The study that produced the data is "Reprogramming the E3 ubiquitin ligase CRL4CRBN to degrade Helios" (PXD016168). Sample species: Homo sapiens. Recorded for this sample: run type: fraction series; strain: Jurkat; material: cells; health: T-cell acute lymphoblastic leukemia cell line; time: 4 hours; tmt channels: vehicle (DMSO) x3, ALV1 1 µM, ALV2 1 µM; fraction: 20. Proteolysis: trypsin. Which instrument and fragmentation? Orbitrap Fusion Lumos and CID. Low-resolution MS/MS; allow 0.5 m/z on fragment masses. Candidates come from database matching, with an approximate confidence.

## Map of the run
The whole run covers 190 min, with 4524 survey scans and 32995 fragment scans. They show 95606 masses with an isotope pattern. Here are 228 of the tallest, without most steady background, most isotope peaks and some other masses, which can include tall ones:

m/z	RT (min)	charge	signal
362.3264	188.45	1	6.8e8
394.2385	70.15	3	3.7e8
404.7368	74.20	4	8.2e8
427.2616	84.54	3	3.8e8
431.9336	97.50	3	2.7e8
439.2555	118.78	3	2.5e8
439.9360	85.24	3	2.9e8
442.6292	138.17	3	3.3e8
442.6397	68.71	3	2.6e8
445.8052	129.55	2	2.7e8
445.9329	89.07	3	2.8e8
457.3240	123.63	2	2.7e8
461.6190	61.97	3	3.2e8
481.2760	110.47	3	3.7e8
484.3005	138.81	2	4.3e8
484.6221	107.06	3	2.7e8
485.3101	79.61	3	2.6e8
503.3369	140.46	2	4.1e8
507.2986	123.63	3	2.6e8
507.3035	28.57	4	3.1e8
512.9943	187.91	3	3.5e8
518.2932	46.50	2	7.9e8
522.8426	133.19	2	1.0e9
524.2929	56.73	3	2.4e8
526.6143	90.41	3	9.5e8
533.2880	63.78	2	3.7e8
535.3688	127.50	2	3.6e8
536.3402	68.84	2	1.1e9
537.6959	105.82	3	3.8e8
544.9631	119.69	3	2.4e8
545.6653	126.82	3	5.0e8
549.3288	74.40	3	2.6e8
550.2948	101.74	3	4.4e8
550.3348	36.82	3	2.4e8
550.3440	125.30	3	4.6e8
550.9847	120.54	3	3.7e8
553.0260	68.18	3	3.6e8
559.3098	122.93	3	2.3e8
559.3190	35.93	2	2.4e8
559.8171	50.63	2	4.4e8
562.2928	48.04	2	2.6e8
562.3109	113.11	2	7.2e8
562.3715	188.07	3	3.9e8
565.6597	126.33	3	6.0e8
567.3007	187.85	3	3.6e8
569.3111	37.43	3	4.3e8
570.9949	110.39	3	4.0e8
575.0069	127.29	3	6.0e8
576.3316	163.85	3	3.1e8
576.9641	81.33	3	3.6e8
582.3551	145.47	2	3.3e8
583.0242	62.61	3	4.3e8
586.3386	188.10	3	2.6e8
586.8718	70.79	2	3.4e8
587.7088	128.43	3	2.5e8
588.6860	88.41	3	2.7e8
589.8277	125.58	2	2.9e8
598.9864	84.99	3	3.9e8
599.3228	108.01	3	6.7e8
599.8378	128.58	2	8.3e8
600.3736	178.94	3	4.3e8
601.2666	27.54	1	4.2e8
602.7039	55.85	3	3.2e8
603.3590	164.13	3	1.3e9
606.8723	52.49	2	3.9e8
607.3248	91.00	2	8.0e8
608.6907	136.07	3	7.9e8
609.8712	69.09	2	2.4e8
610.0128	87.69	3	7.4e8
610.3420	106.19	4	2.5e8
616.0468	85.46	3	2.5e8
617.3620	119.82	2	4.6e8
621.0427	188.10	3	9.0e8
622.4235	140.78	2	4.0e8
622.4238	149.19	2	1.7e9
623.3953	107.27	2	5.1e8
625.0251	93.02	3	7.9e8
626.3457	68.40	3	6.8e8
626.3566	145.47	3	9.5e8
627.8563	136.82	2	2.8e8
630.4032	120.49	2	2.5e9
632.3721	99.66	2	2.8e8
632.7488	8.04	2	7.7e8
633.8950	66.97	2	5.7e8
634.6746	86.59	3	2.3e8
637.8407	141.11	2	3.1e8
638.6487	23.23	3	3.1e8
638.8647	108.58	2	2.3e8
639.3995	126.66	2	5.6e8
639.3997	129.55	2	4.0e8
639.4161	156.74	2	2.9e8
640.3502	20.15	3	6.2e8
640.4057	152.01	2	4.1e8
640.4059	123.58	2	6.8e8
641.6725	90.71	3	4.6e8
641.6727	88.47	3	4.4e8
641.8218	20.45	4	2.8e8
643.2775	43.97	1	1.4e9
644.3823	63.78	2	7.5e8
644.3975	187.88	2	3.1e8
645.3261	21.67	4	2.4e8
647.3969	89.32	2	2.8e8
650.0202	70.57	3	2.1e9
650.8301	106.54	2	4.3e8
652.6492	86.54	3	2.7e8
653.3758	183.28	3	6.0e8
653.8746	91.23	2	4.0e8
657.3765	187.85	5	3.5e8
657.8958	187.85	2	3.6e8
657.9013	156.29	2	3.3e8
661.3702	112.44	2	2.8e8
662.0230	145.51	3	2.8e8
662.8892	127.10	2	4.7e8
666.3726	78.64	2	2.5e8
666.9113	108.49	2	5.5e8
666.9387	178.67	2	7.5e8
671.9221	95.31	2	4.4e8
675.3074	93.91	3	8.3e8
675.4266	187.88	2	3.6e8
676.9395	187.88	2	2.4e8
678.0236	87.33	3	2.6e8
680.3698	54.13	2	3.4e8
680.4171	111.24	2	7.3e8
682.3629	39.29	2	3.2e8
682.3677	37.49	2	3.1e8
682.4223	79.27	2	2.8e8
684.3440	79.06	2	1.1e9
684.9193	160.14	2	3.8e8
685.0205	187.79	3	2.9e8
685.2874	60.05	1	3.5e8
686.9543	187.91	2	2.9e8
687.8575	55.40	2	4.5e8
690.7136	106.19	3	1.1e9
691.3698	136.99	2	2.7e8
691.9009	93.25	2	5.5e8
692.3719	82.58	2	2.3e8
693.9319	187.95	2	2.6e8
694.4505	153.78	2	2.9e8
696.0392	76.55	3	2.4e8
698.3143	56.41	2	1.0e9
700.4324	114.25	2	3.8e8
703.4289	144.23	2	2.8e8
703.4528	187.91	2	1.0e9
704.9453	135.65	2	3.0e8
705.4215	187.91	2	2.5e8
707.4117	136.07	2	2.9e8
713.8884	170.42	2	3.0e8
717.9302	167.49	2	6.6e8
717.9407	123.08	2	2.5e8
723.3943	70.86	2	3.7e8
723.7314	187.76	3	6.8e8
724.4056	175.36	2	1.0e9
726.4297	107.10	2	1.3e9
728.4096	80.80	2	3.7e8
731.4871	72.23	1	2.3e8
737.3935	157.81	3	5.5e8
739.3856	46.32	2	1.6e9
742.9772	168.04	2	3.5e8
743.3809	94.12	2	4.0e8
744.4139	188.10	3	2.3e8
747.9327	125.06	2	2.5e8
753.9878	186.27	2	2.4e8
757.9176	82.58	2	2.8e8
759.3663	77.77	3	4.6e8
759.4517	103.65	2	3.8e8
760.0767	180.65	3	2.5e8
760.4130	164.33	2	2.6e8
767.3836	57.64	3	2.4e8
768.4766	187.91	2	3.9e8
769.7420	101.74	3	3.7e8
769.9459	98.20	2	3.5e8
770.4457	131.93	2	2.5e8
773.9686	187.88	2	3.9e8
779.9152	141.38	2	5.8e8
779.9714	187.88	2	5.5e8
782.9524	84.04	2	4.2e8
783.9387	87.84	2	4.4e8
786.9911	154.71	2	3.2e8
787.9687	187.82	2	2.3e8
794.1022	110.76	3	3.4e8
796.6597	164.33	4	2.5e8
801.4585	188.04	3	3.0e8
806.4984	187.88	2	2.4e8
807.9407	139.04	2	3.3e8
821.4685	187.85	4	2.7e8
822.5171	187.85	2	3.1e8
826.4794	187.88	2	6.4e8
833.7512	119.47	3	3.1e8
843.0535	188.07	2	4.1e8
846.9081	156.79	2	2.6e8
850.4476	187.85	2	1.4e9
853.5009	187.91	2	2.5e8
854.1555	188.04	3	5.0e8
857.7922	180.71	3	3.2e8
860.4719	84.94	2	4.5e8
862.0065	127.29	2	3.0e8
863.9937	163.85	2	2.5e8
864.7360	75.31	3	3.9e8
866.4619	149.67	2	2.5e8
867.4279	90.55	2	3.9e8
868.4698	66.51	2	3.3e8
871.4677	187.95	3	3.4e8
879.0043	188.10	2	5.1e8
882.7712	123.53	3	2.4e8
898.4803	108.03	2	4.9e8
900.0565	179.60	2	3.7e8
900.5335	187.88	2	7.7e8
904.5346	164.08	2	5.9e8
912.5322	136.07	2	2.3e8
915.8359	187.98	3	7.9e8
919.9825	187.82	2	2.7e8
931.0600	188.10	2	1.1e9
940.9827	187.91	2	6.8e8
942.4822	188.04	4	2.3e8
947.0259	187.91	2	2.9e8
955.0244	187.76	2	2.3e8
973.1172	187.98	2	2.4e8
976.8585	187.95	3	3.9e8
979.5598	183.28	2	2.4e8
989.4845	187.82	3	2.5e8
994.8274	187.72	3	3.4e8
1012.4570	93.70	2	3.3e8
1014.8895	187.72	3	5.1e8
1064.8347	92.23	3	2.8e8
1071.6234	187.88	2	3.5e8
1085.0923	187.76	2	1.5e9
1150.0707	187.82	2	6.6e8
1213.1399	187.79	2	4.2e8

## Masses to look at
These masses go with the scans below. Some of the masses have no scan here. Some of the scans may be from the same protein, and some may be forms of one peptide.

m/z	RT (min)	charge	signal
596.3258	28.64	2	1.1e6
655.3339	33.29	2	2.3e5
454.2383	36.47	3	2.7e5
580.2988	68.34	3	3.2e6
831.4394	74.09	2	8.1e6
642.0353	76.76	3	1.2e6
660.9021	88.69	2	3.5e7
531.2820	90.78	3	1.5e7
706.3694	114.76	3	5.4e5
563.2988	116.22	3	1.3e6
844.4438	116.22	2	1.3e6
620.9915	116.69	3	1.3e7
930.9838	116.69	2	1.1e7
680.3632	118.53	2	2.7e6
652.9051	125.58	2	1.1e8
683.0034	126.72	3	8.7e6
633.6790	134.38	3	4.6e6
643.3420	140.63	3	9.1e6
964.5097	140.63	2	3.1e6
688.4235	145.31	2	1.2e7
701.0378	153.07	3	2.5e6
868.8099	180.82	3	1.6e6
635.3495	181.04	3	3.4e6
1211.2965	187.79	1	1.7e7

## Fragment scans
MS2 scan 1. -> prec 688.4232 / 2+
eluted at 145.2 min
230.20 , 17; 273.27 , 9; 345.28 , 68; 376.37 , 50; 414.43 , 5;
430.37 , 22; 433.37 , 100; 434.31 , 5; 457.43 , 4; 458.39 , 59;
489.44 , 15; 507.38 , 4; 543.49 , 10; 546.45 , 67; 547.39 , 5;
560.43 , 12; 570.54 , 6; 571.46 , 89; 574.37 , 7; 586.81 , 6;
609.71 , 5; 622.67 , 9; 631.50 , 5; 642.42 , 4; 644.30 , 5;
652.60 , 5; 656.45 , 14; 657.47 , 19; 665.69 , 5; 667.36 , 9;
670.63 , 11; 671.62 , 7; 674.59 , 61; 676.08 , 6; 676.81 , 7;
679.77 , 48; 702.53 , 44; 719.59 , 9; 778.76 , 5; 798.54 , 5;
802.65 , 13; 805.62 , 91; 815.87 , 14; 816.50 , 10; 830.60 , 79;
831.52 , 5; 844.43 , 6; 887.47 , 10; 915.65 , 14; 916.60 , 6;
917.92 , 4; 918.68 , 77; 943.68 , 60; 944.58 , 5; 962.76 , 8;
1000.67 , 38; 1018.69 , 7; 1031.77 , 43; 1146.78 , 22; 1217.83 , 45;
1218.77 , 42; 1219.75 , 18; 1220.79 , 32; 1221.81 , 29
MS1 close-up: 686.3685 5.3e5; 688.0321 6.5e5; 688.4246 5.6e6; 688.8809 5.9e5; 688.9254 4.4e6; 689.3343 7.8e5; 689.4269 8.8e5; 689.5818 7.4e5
Fragment ions: 345.28 -> b1, 376.37 -> y1, 430.37 -> a2, 433.37 -> y2, 434.31 -> y2+i, 458.39 -> b2, 543.49 -> a3, 546.45 -> y3, 547.39 -> y3+i, 571.46 -> b3, 657.47 -> y4-NH3, 674.59 -> y4, 679.77 -> precursor-H2O(2+), 702.53 -> b4, 805.62 -> y5, 830.60 -> b5, 831.52 -> b5+i, 915.65 -> a6, 918.68 -> y6, 943.68 -> b6, 944.58 -> b6+i, 1000.67 -> b7, 1031.77 -> y7
Candidate peptides:
1. (+229.16)-DILMQIGK(+229.16) (99%)
From: Dimethyladenosine transferase 2, mitochondrial (TFB2M, Q9H5Q4)

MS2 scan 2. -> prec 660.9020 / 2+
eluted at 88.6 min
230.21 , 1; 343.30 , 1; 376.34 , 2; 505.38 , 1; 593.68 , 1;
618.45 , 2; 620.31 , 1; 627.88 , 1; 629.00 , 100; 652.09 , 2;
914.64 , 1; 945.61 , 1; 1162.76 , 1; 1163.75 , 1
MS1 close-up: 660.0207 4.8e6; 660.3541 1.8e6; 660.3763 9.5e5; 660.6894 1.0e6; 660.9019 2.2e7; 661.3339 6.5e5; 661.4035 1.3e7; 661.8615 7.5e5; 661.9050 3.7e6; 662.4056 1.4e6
Fragment ions: 343.30 -> b1, 376.34 -> y1, 505.38 -> y2, 618.45 -> y3, 945.61 -> b6
Candidate peptides:
1. (+229.16)-LM(+15.99)NVIEK(+229.16) (90%)
From: Replication factor C subunit 2 (RFC2, P35250)

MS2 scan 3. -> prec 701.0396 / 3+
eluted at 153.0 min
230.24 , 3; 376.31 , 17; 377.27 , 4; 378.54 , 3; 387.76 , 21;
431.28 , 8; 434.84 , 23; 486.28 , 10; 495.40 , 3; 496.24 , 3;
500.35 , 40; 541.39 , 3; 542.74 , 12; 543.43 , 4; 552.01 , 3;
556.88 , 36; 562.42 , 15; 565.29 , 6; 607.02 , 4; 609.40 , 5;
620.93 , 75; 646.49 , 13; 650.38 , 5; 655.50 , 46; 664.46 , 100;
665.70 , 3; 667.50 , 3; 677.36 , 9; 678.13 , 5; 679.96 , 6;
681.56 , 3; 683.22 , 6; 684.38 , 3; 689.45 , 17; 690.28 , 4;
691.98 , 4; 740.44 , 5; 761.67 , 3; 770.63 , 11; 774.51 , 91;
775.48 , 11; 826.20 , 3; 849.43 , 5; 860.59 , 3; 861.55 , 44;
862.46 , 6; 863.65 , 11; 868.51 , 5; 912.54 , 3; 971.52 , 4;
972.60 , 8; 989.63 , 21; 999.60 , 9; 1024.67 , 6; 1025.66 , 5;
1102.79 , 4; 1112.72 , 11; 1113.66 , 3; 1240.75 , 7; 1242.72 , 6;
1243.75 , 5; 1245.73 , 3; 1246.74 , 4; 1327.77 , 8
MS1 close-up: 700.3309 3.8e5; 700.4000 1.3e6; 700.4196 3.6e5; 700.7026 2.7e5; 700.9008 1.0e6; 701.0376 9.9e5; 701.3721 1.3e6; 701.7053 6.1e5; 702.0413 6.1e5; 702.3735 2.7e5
Fragment ions: 376.31 -> y1, 377.27 -> y1+i, 387.76 -> y4(2+), 431.28 -> y5(2+), 434.84 -> b5(2+), 486.28 -> y6-H2O(2+), 495.40 -> y6(2+), 500.35 -> b6(2+), 552.01 -> y7(2+), 556.88 -> b7(2+), 562.42 -> y2, 609.40 -> b3, 620.93 -> b8(2+), 655.50 -> b9-H2O(2+), 664.46 -> b9(2+), 677.36 -> y3, 681.56 -> y9(2+), 740.44 -> b4, 770.63 -> b11(2+), 774.51 -> y4, 775.48 -> y4+i, 861.55 -> y5, 862.46 -> y5+i, 863.65 -> b12(2+), 868.51 -> b5, 972.60 -> y6-NH3, 989.63 -> y6, 999.60 -> b6, 1102.79 -> y7, 1112.72 -> b7, 1113.66 -> b7+i, 1240.75 -> b8, 1327.77 -> b9
Candidate peptides:
1. (+229.16)-EHIMQMLQSPDWK(+229.16) (99%)
From: Ran-binding protein 6 (RANBP6, O60518)

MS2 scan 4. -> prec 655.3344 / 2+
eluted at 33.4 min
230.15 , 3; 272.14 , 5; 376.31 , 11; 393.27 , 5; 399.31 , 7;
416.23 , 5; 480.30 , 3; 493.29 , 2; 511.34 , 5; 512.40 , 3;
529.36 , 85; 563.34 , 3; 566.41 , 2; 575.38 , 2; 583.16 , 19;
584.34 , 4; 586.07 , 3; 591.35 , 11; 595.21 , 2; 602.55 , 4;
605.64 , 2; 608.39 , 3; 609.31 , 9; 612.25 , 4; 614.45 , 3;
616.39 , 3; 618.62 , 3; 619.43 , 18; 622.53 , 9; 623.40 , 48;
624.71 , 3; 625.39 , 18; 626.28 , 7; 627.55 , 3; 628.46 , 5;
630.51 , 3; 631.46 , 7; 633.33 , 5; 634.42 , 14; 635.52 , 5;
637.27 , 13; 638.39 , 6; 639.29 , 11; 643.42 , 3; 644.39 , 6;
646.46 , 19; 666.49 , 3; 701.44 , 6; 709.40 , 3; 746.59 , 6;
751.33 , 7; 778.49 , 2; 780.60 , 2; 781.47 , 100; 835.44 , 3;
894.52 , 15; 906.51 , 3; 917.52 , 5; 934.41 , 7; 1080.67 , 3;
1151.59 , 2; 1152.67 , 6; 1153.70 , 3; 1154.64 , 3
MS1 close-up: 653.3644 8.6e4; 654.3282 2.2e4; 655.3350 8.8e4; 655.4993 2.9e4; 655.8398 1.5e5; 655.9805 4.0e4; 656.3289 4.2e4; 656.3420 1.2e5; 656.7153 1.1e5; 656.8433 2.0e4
Fragment ions: 393.27 -> b1, 399.31 -> y4-NH3, 416.23 -> y4, 480.30 -> b2, 511.34 -> y5-H2O, 529.36 -> y5, 591.35 -> b3-H2O, 609.31 -> b3, 644.39 -> y6, 646.46 -> precursor-H2O(2+), 666.49 -> b4, 701.44 -> y7, 781.47 -> b5, 894.52 -> b6, 917.52 -> y9
Candidate peptides:
1. (+229.16)-YSEGDLPGSR (99%)
From: Intraflagellar transport protein 70B (IFT70B, Q8N4P2) (or a close relative)

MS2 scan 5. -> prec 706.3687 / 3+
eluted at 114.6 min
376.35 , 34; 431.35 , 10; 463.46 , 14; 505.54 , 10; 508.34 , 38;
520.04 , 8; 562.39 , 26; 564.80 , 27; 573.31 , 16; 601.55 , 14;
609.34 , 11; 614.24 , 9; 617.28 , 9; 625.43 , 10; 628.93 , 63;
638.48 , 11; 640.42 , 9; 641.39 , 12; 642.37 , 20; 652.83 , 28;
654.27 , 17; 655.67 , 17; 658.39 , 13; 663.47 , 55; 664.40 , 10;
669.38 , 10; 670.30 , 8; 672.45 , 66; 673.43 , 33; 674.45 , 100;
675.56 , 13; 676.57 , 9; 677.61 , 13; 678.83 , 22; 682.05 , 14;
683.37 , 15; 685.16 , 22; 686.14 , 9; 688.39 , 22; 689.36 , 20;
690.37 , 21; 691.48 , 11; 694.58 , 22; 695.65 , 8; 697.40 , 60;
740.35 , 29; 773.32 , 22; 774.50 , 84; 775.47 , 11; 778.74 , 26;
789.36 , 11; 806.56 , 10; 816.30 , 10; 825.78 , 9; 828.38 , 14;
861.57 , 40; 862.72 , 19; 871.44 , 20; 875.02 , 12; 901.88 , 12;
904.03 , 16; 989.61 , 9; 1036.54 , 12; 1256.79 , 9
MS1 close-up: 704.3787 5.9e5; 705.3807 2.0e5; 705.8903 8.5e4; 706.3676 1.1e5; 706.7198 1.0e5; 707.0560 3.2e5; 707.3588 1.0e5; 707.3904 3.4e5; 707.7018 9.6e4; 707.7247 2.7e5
Against scan 3, this peptide measures about 15.99 Da heavier. Recurring here: scan 3's b3, y1, y2, y4, y5, y5(2+) and y6. Moved by the same mass, divided by the ion's charge: scan 3's b6(2+) to 508.34, b7(2+) to 564.80, b8 to 1256.79, b8(2+) to 628.93, b9(2+) to 672.45.
Fragment ions: 376.35 -> y1, 431.35 -> y5(2+), 508.34 -> b6(2+), 562.39 -> y2, 564.80 -> b7(2+), 609.34 -> b3, 625.43 -> y8(2+), 628.93 -> b8(2+), 663.47 -> b9-H2O(2+), 672.45 -> b9(2+), 774.50 -> y4, 775.47 -> y4+i, 778.74 -> b11(2+), 861.57 -> y5, 862.72 -> y5+i, 871.44 -> b12(2+), 989.61 -> y6, 1256.79 -> b8
Candidate peptides:
1. (+229.16)-EHIMQM(+15.99)LQSPDWK(+229.16) (98%)
From: Ran-binding protein 6 (RANBP6, O60518)

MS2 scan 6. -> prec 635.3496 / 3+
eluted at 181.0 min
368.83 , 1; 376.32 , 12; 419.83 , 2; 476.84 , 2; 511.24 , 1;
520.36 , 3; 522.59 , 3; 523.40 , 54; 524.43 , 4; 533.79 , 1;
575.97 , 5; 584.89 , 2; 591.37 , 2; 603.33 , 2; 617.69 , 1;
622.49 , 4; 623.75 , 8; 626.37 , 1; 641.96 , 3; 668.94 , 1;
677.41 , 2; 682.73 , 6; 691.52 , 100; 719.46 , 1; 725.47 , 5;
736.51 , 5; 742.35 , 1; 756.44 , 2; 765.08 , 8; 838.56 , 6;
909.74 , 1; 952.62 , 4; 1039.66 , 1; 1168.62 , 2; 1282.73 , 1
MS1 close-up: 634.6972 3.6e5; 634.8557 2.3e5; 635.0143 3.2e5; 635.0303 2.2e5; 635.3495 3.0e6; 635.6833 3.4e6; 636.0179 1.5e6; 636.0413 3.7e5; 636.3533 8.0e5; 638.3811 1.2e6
Fragment ions: 376.32 -> y1, 419.83 -> b6(2+), 520.36 -> b8(2+), 523.40 -> y2, 524.43 -> y2+i, 575.97 -> b9-H2O(2+), 584.89 -> b9(2+), 622.49 -> y3, 641.96 -> b10(2+), 691.52 -> b11(2+), 725.47 -> b5, 736.51 -> y4, 765.08 -> b12(2+), 838.56 -> b6, 1039.66 -> b8, 1168.62 -> b9, 1282.73 -> b10
Candidate peptides:
1. (+229.16)-SGFGFINSENVFK(+229.16) (99%)
From: Replication factor C subunit 2 (RFC2, P35250)

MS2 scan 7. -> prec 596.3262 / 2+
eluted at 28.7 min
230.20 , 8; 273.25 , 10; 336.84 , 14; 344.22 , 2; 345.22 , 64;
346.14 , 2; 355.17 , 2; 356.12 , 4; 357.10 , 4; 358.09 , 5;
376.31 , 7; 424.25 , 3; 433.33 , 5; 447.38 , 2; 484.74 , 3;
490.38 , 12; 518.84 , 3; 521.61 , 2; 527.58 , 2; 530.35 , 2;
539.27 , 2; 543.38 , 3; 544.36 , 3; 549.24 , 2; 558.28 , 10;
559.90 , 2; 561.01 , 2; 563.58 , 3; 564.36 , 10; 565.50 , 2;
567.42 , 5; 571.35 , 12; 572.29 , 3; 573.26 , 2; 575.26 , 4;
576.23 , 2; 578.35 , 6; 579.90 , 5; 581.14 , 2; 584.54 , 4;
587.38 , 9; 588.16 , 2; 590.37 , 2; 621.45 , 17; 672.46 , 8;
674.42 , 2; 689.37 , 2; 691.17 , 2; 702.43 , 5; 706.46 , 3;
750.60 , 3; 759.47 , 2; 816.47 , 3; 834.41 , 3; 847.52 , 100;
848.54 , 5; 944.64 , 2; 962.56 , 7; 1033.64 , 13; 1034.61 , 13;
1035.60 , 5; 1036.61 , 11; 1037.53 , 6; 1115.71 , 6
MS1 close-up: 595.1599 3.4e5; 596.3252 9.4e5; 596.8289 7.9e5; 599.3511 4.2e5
Fragment ions: 345.22 -> b1, 376.31 -> y1, 433.33 -> y2, 490.38 -> y3, 543.38 -> a3, 571.35 -> b3, 572.29 -> b3+i, 587.38 -> precursor-H2O(2+), 621.45 -> y4, 702.43 -> b4, 750.60 -> y5, 759.47 -> b5, 816.47 -> b6, 847.52 -> y6, 848.54 -> y6+i
Candidate peptides:
1. (+229.16)-DPEMGGK(+229.16) (99%)
From: T-cell surface glycoprotein CD3 zeta chain (CD247, P20963)

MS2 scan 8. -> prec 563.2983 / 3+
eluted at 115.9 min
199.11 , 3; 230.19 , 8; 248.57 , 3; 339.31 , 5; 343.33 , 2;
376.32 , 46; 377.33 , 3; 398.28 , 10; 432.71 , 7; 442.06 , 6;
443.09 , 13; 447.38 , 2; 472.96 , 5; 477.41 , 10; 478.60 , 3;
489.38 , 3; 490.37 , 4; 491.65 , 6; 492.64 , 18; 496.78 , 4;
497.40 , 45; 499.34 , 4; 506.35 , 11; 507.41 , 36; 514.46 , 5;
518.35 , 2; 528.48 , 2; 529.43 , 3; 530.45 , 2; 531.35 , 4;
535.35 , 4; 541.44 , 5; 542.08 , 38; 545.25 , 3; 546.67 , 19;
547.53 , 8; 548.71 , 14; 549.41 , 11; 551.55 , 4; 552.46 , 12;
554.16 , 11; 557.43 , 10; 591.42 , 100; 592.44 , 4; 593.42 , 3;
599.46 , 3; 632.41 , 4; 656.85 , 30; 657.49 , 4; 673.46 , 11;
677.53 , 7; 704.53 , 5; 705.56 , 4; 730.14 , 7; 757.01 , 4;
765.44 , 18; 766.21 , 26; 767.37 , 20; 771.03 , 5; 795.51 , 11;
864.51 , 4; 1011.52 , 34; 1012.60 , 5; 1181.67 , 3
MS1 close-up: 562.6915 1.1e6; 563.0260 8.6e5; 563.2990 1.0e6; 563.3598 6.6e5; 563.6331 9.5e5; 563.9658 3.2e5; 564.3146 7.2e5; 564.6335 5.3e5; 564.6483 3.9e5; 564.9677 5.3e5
Fragment ions: 339.31 -> y4(2+), 376.32 -> y1, 377.33 -> y1+i, 398.28 -> b5(2+), 447.38 -> y6(2+), 489.38 -> y2-H2O, 490.37 -> y2-NH3, 497.40 -> b7-H2O(2+), 506.35 -> b7(2+), 507.41 -> y2, 554.16 -> b8-H2O(2+), 557.43 -> precursor-H2O(3+), 591.42 -> b9(2+), 632.41 -> b4, 656.85 -> b10(2+), 677.53 -> y4, 795.51 -> b5, 864.51 -> b6-H2O, 1011.52 -> b7, 1012.60 -> b7+i, 1181.67 -> b9
Candidate peptides:
1. (+229.16)-MAEAYSEIGMK(+229.16) (99%)
From: T-cell surface glycoprotein CD3 zeta chain (CD247, P20963)

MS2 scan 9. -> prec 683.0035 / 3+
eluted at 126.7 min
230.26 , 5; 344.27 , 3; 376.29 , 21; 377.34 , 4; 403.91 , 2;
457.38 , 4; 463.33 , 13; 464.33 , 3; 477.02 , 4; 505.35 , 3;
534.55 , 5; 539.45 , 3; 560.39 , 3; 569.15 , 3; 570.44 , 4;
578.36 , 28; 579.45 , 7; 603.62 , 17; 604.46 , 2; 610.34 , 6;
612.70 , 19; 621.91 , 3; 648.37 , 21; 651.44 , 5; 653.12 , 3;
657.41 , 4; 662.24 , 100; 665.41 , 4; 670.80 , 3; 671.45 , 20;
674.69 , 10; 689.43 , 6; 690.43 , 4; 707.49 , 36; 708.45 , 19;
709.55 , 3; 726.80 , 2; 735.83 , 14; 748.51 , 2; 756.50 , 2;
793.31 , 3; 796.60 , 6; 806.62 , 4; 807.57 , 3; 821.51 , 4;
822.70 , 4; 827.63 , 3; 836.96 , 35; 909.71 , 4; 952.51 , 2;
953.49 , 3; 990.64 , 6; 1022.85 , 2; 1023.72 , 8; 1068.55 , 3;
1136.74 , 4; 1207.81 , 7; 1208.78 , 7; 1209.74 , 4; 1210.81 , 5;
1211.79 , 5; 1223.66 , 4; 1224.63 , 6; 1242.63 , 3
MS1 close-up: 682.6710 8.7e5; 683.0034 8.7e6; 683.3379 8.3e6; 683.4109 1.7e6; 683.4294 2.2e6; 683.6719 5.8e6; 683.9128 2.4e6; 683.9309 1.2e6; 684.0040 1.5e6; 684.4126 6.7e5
Fragment ions: 376.29 -> y1, 377.34 -> y1+i, 463.33 -> y2, 464.33 -> y2+i, 560.39 -> y3-H2O, 578.36 -> y3, 579.45 -> y3+i, 612.70 -> b9-H2O(2+) or b9-NH3(2+), 662.24 -> b10-H2O(2+), 670.80 -> b10(2+), 689.43 -> y4-H2O, 707.49 -> y4, 708.45 -> y4+i, 735.83 -> b11(2+), 821.51 -> b5, 952.51 -> b6
Candidate peptides:
1. (+229.16)-SVEEFMDSSVEDSK(+229.16) (99%)
From: Intron Large complex component GCFC2 (GCFC2, P16383)

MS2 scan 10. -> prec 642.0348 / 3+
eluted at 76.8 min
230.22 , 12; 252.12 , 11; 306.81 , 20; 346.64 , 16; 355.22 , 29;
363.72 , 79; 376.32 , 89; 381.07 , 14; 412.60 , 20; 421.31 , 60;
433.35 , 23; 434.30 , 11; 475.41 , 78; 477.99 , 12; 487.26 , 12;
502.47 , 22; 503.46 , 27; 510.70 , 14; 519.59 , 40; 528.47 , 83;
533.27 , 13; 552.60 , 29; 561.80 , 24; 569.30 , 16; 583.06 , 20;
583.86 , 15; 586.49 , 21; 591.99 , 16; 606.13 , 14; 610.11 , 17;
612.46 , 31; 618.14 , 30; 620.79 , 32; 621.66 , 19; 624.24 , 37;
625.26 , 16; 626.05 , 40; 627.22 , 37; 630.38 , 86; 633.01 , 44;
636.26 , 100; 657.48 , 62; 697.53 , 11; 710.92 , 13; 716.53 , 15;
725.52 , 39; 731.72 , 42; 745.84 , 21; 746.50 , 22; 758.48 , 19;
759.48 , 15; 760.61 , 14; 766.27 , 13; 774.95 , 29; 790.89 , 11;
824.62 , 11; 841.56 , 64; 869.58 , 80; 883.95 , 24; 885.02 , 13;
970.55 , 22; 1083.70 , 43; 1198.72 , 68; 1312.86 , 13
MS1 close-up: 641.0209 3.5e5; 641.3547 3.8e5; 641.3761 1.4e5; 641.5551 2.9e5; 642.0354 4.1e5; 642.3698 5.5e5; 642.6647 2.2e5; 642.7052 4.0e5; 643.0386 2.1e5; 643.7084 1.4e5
Fragment ions: 306.81 -> y3(2+), 376.32 -> y1, 421.31 -> y5(2+), 475.41 -> y2, 477.99 -> y6(2+), 487.26 -> b3, 528.47 -> y7(2+), 586.49 -> b4, 612.46 -> y3, 636.26 -> precursor-H2O(3+), 657.48 -> b5, 716.53 -> b12-H2O(2+), 725.52 -> b12(2+), 774.95 -> b13(2+), 841.56 -> y5, 869.58 -> b7, 970.55 -> b8, 1083.70 -> b9, 1198.72 -> b10, 1312.86 -> b11
Candidate peptides:
1. (+229.16)-IGSVAPDTIN(+0.98)NHVK(+229.16) (85%)
2. (+229.16)-IGSVAPDTINN(+0.98)HVK(+229.16) (10%)
Same sequence; the site is what is uncertain.
From: Nuclear receptor-binding protein (NRBP1, Q9UHY1)

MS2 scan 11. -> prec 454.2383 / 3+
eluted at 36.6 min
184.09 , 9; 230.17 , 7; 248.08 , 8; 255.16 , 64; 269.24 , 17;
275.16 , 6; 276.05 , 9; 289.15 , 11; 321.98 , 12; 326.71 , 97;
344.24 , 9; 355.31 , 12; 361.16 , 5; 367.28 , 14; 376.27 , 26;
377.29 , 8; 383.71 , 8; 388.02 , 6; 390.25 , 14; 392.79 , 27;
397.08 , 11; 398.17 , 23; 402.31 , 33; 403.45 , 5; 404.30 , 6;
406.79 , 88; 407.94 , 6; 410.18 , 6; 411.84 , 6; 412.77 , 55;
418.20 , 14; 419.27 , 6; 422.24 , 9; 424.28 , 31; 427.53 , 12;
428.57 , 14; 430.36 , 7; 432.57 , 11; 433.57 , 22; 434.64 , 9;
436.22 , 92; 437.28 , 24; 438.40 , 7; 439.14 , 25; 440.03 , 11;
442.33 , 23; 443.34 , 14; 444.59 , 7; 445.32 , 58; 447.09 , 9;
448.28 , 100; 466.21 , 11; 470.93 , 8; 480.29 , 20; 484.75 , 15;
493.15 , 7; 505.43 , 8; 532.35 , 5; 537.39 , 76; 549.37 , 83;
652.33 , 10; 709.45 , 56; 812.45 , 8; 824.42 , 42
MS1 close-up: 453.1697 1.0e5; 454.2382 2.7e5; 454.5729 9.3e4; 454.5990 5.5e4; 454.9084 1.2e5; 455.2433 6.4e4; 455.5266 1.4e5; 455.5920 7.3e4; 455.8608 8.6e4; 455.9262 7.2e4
Fragment ions: 326.71 -> y3(2+) or b3(2+), 355.31 -> y4(2+) or b4(2+), 376.27 -> y1, 377.29 -> y1+i, 390.25 -> b1, 448.28 -> precursor-H2O(3+), 493.15 -> b6(2+), 652.33 -> y3 or b3, 709.45 -> y4 or b4
Candidate peptides:
1. (+229.16)-C(+57.02)DFGEFK(+229.16) (65%)
2. (+229.16)-STMC(+57.02)FEK(+229.16) (15%)
3. something unlisted (20%)
More than one peptide fits the precursor and some of the fragments.
From: Diacylglycerol kinase epsilon (DGKE, P52429), if the peptide is right

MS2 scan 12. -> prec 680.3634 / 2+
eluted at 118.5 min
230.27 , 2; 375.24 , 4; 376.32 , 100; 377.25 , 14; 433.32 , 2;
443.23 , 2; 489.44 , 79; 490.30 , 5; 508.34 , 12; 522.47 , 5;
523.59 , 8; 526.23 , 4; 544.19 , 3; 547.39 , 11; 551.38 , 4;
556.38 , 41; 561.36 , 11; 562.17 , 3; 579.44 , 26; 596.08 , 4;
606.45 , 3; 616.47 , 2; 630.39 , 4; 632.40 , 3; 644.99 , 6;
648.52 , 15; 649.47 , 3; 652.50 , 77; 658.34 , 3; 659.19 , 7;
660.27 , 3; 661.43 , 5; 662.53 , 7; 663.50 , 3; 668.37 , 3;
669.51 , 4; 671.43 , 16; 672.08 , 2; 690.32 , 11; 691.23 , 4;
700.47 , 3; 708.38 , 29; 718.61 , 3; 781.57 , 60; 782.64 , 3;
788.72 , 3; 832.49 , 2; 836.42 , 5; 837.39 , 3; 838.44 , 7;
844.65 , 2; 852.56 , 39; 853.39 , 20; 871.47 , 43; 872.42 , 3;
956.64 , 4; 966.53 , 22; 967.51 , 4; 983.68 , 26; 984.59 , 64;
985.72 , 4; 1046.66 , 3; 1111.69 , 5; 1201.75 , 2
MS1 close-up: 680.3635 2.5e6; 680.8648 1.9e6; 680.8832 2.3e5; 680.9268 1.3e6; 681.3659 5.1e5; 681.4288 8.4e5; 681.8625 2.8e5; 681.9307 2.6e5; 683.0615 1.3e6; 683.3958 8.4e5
Fragment ions: 376.32 -> y1, 377.25 -> b3, 489.44 -> y2, 508.34 -> b4, 547.39 -> y7-H2O(2+), 551.38 -> a5, 556.38 -> y7(2+), 561.36 -> b5-H2O, 562.17 -> b5-H2O+i, 579.44 -> b5, 652.50 -> y3, 671.43 -> precursor-H2O(2+), 690.32 -> b6-H2O, 691.23 -> b6-H2O+i, 708.38 -> b6, 781.57 -> y4, 782.64 -> y4+i, 852.56 -> y5, 871.47 -> b7, 872.42 -> b7+i, 966.53 -> b8-H2O, 983.68 -> y6, 984.59 -> b8, 985.72 -> b8+i, 1111.69 -> y7
Candidate peptides:
1. TFQMAEYLK(+229.16) (99%)
From: Replication factor C subunit 2 (RFC2, P35250)

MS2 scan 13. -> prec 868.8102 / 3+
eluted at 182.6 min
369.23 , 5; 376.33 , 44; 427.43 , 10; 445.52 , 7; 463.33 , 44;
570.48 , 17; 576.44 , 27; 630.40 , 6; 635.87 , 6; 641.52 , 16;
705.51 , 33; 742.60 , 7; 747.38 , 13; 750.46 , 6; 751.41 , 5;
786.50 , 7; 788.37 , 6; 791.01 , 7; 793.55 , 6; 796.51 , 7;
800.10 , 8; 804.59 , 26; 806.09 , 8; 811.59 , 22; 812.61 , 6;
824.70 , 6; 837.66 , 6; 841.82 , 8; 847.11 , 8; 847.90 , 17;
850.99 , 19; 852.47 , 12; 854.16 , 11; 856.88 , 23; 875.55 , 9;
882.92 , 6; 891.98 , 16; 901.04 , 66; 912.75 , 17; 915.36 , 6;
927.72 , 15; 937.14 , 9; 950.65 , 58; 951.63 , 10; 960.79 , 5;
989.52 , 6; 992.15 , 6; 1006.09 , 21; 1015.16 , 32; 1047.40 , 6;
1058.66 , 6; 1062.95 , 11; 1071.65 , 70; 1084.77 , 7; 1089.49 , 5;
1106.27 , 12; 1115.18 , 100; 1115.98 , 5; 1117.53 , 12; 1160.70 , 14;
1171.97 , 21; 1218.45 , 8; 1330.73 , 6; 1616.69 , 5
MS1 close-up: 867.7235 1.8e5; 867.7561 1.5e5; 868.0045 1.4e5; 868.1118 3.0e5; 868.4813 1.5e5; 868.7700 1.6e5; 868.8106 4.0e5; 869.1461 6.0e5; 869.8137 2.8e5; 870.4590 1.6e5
Fragment ions: 376.33 -> y1, 463.33 -> y2, 570.48 -> b3, 576.44 -> y3, 641.52 -> b4, 705.51 -> y4, 742.60 -> b14-H2O(2+), 786.50 -> y5-H2O, 793.55 -> b6-H2O, 800.10 -> b15-H2O(2+), 804.59 -> y5, 811.59 -> b6, 812.61 -> b6+i, 847.11 -> y15(2+), 875.55 -> y6, 891.98 -> b17-H2O(2+), 901.04 -> b17(2+), 912.75 -> b7, 950.65 -> b18(2+), 1006.09 -> b19-H2O(2+), 1015.16 -> b19(2+), 1058.66 -> y20-H2O(2+), 1071.65 -> b20(2+), 1084.77 -> b9, 1106.27 -> b21-H2O(2+), 1115.18 -> b21(2+), 1160.70 -> y9
Candidate peptides:
1. (+229.16)-QIVAGLTGDSDGTGDLAVELSK(+229.16) (99%)
From: Anaphase-promoting complex subunit 2 (ANAPC2, Q9UJX6)

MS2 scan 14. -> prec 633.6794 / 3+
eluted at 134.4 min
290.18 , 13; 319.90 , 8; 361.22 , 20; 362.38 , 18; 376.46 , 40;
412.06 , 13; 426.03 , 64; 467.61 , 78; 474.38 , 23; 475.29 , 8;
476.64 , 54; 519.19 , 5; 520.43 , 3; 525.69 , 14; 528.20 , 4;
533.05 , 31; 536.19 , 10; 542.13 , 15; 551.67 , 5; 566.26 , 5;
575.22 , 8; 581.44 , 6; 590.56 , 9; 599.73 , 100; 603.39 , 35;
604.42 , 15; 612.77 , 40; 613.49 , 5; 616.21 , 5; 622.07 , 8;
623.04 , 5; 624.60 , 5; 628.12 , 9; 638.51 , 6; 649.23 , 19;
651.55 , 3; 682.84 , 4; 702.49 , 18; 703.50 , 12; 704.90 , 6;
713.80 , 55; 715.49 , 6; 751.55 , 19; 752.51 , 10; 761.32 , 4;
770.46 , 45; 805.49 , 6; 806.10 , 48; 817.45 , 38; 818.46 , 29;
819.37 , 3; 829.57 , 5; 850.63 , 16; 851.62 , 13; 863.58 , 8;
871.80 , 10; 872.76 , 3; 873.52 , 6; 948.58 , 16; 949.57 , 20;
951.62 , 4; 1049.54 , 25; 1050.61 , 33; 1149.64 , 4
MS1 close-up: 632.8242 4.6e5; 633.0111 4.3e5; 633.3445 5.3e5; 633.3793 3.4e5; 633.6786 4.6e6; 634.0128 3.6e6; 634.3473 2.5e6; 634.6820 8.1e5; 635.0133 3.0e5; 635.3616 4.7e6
Fragment ions: 290.18 -> y2, 319.90 -> b4(2+), 361.22 -> y3, 376.46 -> b5(2+), 426.03 -> b6(2+), 467.61 -> b7-H2O(2+), 474.38 -> y4, 475.29 -> y4+i, 476.64 -> b7(2+), 525.69 -> y9(2+), 533.05 -> b8-H2O(2+), 542.13 -> b8(2+), 581.44 -> b3, 590.56 -> b9-H2O(2+), 599.73 -> b9(2+), 603.39 -> y5, 604.42 -> y5+i, 628.12 -> precursor-H2O(3+), 638.51 -> b4, 649.23 -> b10(2+), 702.49 -> y6, 713.80 -> b11(2+), 751.55 -> b5, 752.51 -> b5+i, 805.49 -> b13(2+), 817.45 -> y7, 850.63 -> b6, 948.58 -> y8, 951.62 -> b7, 1049.54 -> y9
Candidate peptides:
1. (+229.16)-HTLGLVTMDVELADR (99%)
From: Anaphase-promoting complex subunit 2 (ANAPC2, Q9UJX6)

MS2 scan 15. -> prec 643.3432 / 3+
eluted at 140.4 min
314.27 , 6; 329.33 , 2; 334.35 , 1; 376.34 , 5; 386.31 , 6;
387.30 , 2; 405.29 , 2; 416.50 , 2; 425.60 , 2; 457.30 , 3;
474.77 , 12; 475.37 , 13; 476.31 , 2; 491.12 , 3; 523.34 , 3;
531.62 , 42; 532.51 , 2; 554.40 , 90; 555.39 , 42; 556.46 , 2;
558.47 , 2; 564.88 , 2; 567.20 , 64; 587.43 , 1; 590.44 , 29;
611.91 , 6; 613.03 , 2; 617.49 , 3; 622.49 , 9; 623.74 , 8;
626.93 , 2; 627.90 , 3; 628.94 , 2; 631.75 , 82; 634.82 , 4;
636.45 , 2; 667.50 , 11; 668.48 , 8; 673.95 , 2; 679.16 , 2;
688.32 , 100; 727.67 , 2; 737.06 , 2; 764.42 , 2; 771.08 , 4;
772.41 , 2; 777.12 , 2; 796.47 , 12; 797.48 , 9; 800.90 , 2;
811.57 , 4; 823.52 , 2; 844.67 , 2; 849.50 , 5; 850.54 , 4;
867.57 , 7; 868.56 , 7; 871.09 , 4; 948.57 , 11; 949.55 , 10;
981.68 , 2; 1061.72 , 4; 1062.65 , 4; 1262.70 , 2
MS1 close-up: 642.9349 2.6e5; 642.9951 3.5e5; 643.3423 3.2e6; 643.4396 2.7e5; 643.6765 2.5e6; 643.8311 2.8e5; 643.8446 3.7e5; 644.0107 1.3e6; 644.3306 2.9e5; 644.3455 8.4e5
Fragment ions: 386.31 -> y4, 387.30 -> y4+i, 474.77 -> b7(2+), 475.37 -> b2, 476.31 -> b2+i, 491.12 -> y10(2+), 531.62 -> b8(2+), 554.40 -> y6, 555.39 -> y6+i, 567.20 -> b9(2+), 590.44 -> b3, 622.49 -> b10-H2O(2+), 631.75 -> b10(2+), 667.50 -> y7, 688.32 -> b11(2+), 796.47 -> y8, 849.50 -> b6, 867.57 -> y9, 868.56 -> b16-H2O(2+), 948.57 -> b7, 1062.65 -> y11-NH3
Candidate peptides:
1. (+229.16)-NMDTSAVLAEIPAGPGR (99%)
From: Nuclear receptor-binding protein (NRBP1, Q9UHY1)

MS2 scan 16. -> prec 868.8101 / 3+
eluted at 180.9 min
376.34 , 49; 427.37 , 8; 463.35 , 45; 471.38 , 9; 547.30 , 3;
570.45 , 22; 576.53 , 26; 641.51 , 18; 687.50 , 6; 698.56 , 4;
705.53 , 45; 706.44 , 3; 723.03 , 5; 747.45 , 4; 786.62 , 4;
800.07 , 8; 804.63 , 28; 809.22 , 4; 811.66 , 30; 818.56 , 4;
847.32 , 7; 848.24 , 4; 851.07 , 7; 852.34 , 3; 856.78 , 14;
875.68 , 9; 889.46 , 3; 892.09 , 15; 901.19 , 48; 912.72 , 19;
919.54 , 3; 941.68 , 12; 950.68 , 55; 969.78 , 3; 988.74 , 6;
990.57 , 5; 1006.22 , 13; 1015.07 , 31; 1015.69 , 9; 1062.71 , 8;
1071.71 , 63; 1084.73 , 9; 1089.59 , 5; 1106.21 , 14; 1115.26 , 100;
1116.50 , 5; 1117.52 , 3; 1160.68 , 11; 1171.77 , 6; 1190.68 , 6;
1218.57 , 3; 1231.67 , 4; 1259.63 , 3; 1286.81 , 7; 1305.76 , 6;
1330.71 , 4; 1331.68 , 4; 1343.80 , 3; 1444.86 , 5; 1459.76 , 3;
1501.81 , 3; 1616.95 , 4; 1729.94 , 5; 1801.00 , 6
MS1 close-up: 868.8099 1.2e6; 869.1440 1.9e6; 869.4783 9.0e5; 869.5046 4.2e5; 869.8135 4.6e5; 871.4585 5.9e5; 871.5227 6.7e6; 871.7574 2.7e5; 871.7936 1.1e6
The same precursor as scan 13, but 2 min earlier. Shared peaks include that scan's b21(2+), y1, y2, y3, y4, y5, y6 and y9.
Fragment ions: 376.34 -> y1, 463.35 -> y2, 471.38 -> b2, 570.45 -> b3, 576.53 -> y3, 641.51 -> b4, 687.50 -> y4-H2O, 698.56 -> b5, 705.53 -> y4, 706.44 -> y4+i, 723.03 -> b13(2+), 786.62 -> y5-H2O, 800.07 -> b15-H2O(2+), 804.63 -> y5, 809.22 -> b15(2+), 811.66 -> b6, 818.56 -> y14(2+), 856.78 -> b16-H2O(2+), 875.68 -> y6, 892.09 -> b17-H2O(2+), 901.19 -> b17(2+), 912.72 -> b7, 941.68 -> a8 or b18-H2O(2+), 950.68 -> b18(2+), 969.78 -> b8, 988.74 -> y7, 1006.22 -> b19-H2O(2+), 1015.07 -> b19(2+), 1062.71 -> b20-H2O(2+), 1071.71 -> b20(2+), 1084.73 -> b9, 1106.21 -> b21-H2O(2+), 1115.26 -> b21(2+), 1160.68 -> y9, 1171.77 -> b10, 1286.81 -> b11, 1343.80 -> b12, 1444.86 -> b13, 1501.81 -> b14, 1616.95 -> b15, 1729.94 -> b16, 1801.00 -> b17
Candidate peptides:
1. (+229.16)-QIVAGLTGDSDGTGDLAVELSK(+229.16) (99%)
From: Anaphase-promoting complex subunit 2 (ANAPC2, Q9UJX6)

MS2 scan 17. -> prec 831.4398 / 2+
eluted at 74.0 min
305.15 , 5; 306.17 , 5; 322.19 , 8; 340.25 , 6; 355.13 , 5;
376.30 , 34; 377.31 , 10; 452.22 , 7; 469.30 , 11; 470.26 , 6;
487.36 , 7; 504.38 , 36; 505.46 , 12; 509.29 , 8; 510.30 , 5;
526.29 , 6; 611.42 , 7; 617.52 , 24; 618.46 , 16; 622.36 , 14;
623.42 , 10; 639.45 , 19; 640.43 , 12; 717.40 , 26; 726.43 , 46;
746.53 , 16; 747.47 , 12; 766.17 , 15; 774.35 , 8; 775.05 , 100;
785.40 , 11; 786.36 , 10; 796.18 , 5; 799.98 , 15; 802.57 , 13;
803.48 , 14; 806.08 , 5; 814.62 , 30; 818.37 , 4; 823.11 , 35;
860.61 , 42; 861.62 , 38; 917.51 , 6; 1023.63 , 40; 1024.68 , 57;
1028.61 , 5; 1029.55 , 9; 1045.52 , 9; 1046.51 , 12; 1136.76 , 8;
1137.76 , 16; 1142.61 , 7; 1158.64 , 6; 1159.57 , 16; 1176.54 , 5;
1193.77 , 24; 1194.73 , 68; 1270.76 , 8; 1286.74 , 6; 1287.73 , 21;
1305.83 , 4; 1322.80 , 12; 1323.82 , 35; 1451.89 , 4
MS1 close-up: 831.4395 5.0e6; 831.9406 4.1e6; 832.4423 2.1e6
Fragment ions: 322.19 -> b3-H2O, 340.25 -> b3, 376.30 -> y1, 377.31 -> y1+i, 452.22 -> b4-NH3, 469.30 -> b4, 487.36 -> y2-NH3, 504.38 -> y2, 505.46 -> y2+i, 509.29 -> b5-NH3, 526.29 -> b5, 611.42 -> a6, 617.52 -> y3, 622.36 -> b6-NH3, 639.45 -> b6, 746.53 -> y4, 785.40 -> b7-NH3, 802.57 -> b7, 860.61 -> y5, 1023.63 -> y6, 1028.61 -> b9-NH3, 1045.52 -> b9, 1136.76 -> y7, 1158.64 -> b10, 1193.77 -> y8, 1286.74 -> b11, 1305.83 -> y9-NH3, 1322.80 -> y9
Candidate peptides:
1. NPQEGLYNELQK(+229.16) (99%)
From: T-cell surface glycoprotein CD3 zeta chain (CD247, P20963)

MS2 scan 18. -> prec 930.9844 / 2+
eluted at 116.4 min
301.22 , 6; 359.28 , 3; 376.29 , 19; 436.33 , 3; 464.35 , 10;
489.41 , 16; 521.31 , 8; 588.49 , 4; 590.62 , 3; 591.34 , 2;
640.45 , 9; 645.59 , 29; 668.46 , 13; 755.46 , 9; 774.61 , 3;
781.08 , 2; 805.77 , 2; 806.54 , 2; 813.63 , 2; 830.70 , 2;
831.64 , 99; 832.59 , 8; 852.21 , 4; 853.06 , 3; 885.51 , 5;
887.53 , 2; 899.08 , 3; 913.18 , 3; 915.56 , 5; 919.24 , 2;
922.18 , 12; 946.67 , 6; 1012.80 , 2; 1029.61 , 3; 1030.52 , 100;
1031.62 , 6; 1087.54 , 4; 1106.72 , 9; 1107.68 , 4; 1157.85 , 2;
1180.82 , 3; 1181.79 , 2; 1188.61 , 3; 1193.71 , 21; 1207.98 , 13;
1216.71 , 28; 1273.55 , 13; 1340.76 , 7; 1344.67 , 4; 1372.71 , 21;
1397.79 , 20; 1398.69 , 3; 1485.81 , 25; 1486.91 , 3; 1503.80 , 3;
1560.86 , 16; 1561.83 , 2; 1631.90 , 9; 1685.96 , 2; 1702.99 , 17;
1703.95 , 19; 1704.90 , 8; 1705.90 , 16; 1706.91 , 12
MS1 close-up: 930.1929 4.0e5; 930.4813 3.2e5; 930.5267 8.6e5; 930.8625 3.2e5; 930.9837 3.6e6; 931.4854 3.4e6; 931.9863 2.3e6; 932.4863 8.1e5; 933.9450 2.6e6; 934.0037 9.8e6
Fragment ions: 301.22 -> b1, 359.28 -> y1-NH3, 376.29 -> y1, 436.33 -> a2, 464.35 -> b2, 489.41 -> y2, 521.31 -> b3, 588.49 -> y3, 640.45 -> a4, 645.59 -> y4, 668.46 -> b4, 755.46 -> b5, 774.61 -> y5, 781.08 -> y12(2+), 813.63 -> y6-H2O, 831.64 -> y6, 832.59 -> y6+i, 887.53 -> a6, 915.56 -> b6, 922.18 -> precursor-H2O(2+), 946.67 -> y7, 1030.52 -> b7, 1031.62 -> b7+i, 1087.54 -> b8, 1106.72 -> y8, 1107.68 -> y8+i, 1188.61 -> a9, 1193.71 -> y9, 1216.71 -> b9, 1273.55 -> b10, 1340.76 -> y10, 1344.67 -> a11, 1372.71 -> b11, 1397.79 -> y11, 1398.69 -> y11+i, 1485.81 -> b12, 1486.91 -> b12+i, 1560.86 -> y12, 1561.83 -> y12+i
Candidate peptides:
1. (+229.16)-AYGFSC(+57.02)DGEGVLK(+229.16) (99%)
From: Protein C10 (C12orf57, Q99622)

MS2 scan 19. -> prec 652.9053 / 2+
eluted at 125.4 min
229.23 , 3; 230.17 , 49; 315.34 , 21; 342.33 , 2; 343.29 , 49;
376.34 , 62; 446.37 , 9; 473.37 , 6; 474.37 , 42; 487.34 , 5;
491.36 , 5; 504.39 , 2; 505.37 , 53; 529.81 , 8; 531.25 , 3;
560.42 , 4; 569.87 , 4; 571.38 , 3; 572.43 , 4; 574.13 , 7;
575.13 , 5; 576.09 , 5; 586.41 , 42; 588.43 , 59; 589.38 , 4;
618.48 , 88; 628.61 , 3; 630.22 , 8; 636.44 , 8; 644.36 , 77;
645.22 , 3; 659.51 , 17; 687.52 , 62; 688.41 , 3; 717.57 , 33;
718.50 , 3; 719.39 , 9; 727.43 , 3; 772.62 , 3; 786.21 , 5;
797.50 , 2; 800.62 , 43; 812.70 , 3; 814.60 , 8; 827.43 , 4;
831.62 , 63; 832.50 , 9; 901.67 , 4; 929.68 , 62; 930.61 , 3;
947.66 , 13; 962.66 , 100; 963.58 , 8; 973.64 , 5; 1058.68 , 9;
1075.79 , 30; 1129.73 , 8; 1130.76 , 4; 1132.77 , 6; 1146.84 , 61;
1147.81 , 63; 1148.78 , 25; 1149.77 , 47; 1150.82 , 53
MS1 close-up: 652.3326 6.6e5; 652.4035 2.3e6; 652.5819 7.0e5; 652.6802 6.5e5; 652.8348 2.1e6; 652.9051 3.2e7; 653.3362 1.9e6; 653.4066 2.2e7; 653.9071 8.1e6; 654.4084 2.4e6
Against scan 2, the neutral mass is about 15.99 Da lighter. Shared peaks include that scan's b1, y1, y2 and y3. Moved by the same mass: scan 2's b6 to 929.68.
Fragment ions: 315.34 -> a1, 343.29 -> b1, 376.34 -> y1, 446.37 -> a2, 474.37 -> b2, 487.34 -> y2-H2O, 505.37 -> y2, 560.42 -> a3, 571.38 -> b3-NH3, 588.43 -> b3, 589.38 -> b3+i, 618.48 -> y3, 644.36 -> precursor-H2O(2+), 659.51 -> a4, 687.52 -> b4, 688.41 -> b4+i, 717.57 -> y4, 718.50 -> y4+i, 772.62 -> a5, 800.62 -> b5, 814.60 -> y5-NH3, 831.62 -> y5, 832.50 -> y5+i, 901.67 -> a6, 929.68 -> b6, 930.61 -> b6+i, 962.66 -> y6, 963.58 -> y6+i
Candidate peptides:
1. (+229.16)-LMNVIEK(+229.16) (99%)
From: Replication factor C subunit 2 (RFC2, P35250)

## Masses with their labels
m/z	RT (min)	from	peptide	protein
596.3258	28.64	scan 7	(+229.16)-DPEMGGK(+229.16)	CD247
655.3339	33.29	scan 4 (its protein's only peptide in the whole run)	(+229.16)-YSEGDLPGSR	IFT70B (or a close relative) (rests on one peptide)
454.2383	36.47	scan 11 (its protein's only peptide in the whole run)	(+229.16)-C(+57.02)DFGEFK(+229.16) (uncertain)	DGKE, if the peptide is right (rests on one peptide)
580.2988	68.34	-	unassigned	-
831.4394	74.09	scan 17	NPQEGLYNELQK(+229.16)	CD247
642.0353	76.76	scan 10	(+229.16)-IGSVAPDTIN(+0.98)NHVK(+229.16) (site uncertain)	NRBP1
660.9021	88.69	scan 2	(+229.16)-LM(+15.99)NVIEK(+229.16)	RFC2
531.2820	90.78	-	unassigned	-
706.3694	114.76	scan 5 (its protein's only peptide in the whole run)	(+229.16)-EHIMQM(+15.99)LQSPDWK(+229.16)	RANBP6 (rests on one peptide)
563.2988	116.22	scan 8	(+229.16)-MAEAYSEIGMK(+229.16)	CD247
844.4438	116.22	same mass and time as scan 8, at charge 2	(+229.16)-MAEAYSEIGMK(+229.16)	CD247
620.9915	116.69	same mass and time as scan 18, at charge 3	(+229.16)-AYGFSC(+57.02)DGEGVLK(+229.16)	C12orf57
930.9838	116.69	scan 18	(+229.16)-AYGFSC(+57.02)DGEGVLK(+229.16)	C12orf57
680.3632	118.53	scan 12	TFQMAEYLK(+229.16)	RFC2
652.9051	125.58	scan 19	(+229.16)-LMNVIEK(+229.16)	RFC2
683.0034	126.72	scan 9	(+229.16)-SVEEFMDSSVEDSK(+229.16)	GCFC2
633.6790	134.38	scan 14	(+229.16)-HTLGLVTMDVELADR	ANAPC2
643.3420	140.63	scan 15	(+229.16)-NMDTSAVLAEIPAGPGR	NRBP1
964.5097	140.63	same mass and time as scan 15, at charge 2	(+229.16)-NMDTSAVLAEIPAGPGR	NRBP1
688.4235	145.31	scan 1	(+229.16)-DILMQIGK(+229.16)	TFB2M
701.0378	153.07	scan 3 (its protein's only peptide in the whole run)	(+229.16)-EHIMQMLQSPDWK(+229.16)	RANBP6 (rests on one peptide)
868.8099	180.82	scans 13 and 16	(+229.16)-QIVAGLTGDSDGTGDLAVELSK(+229.16)	ANAPC2
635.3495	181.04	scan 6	(+229.16)-SGFGFINSENVFK(+229.16)	RFC2
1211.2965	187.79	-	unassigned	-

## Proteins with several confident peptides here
- Scans 2, 6, 12 and 19: 3 peptides of Replication factor C subunit 2 (RFC2, P35250). These scans cover residues 202-208, 241-253 and 305-313 of its 354 residues.
- Scans 7, 8 and 17: 3 peptides of T-cell surface glycoprotein CD3 zeta chain (CD247, P20963). These scans cover residues 93-99, 105-116 and 119-129 of its 164 residues.
- Scans 10 and 15: 2 peptides of Nuclear receptor-binding protein (NRBP1, Q9UHY1). These scans cover residues 218-231 and 359-375 of its 535 residues.
- Scans 13, 14 and 16: 2 peptides of Anaphase-promoting complex subunit 2 (ANAPC2, Q9UJX6). These scans cover residues 437-458 and 639-653 of its 822 residues.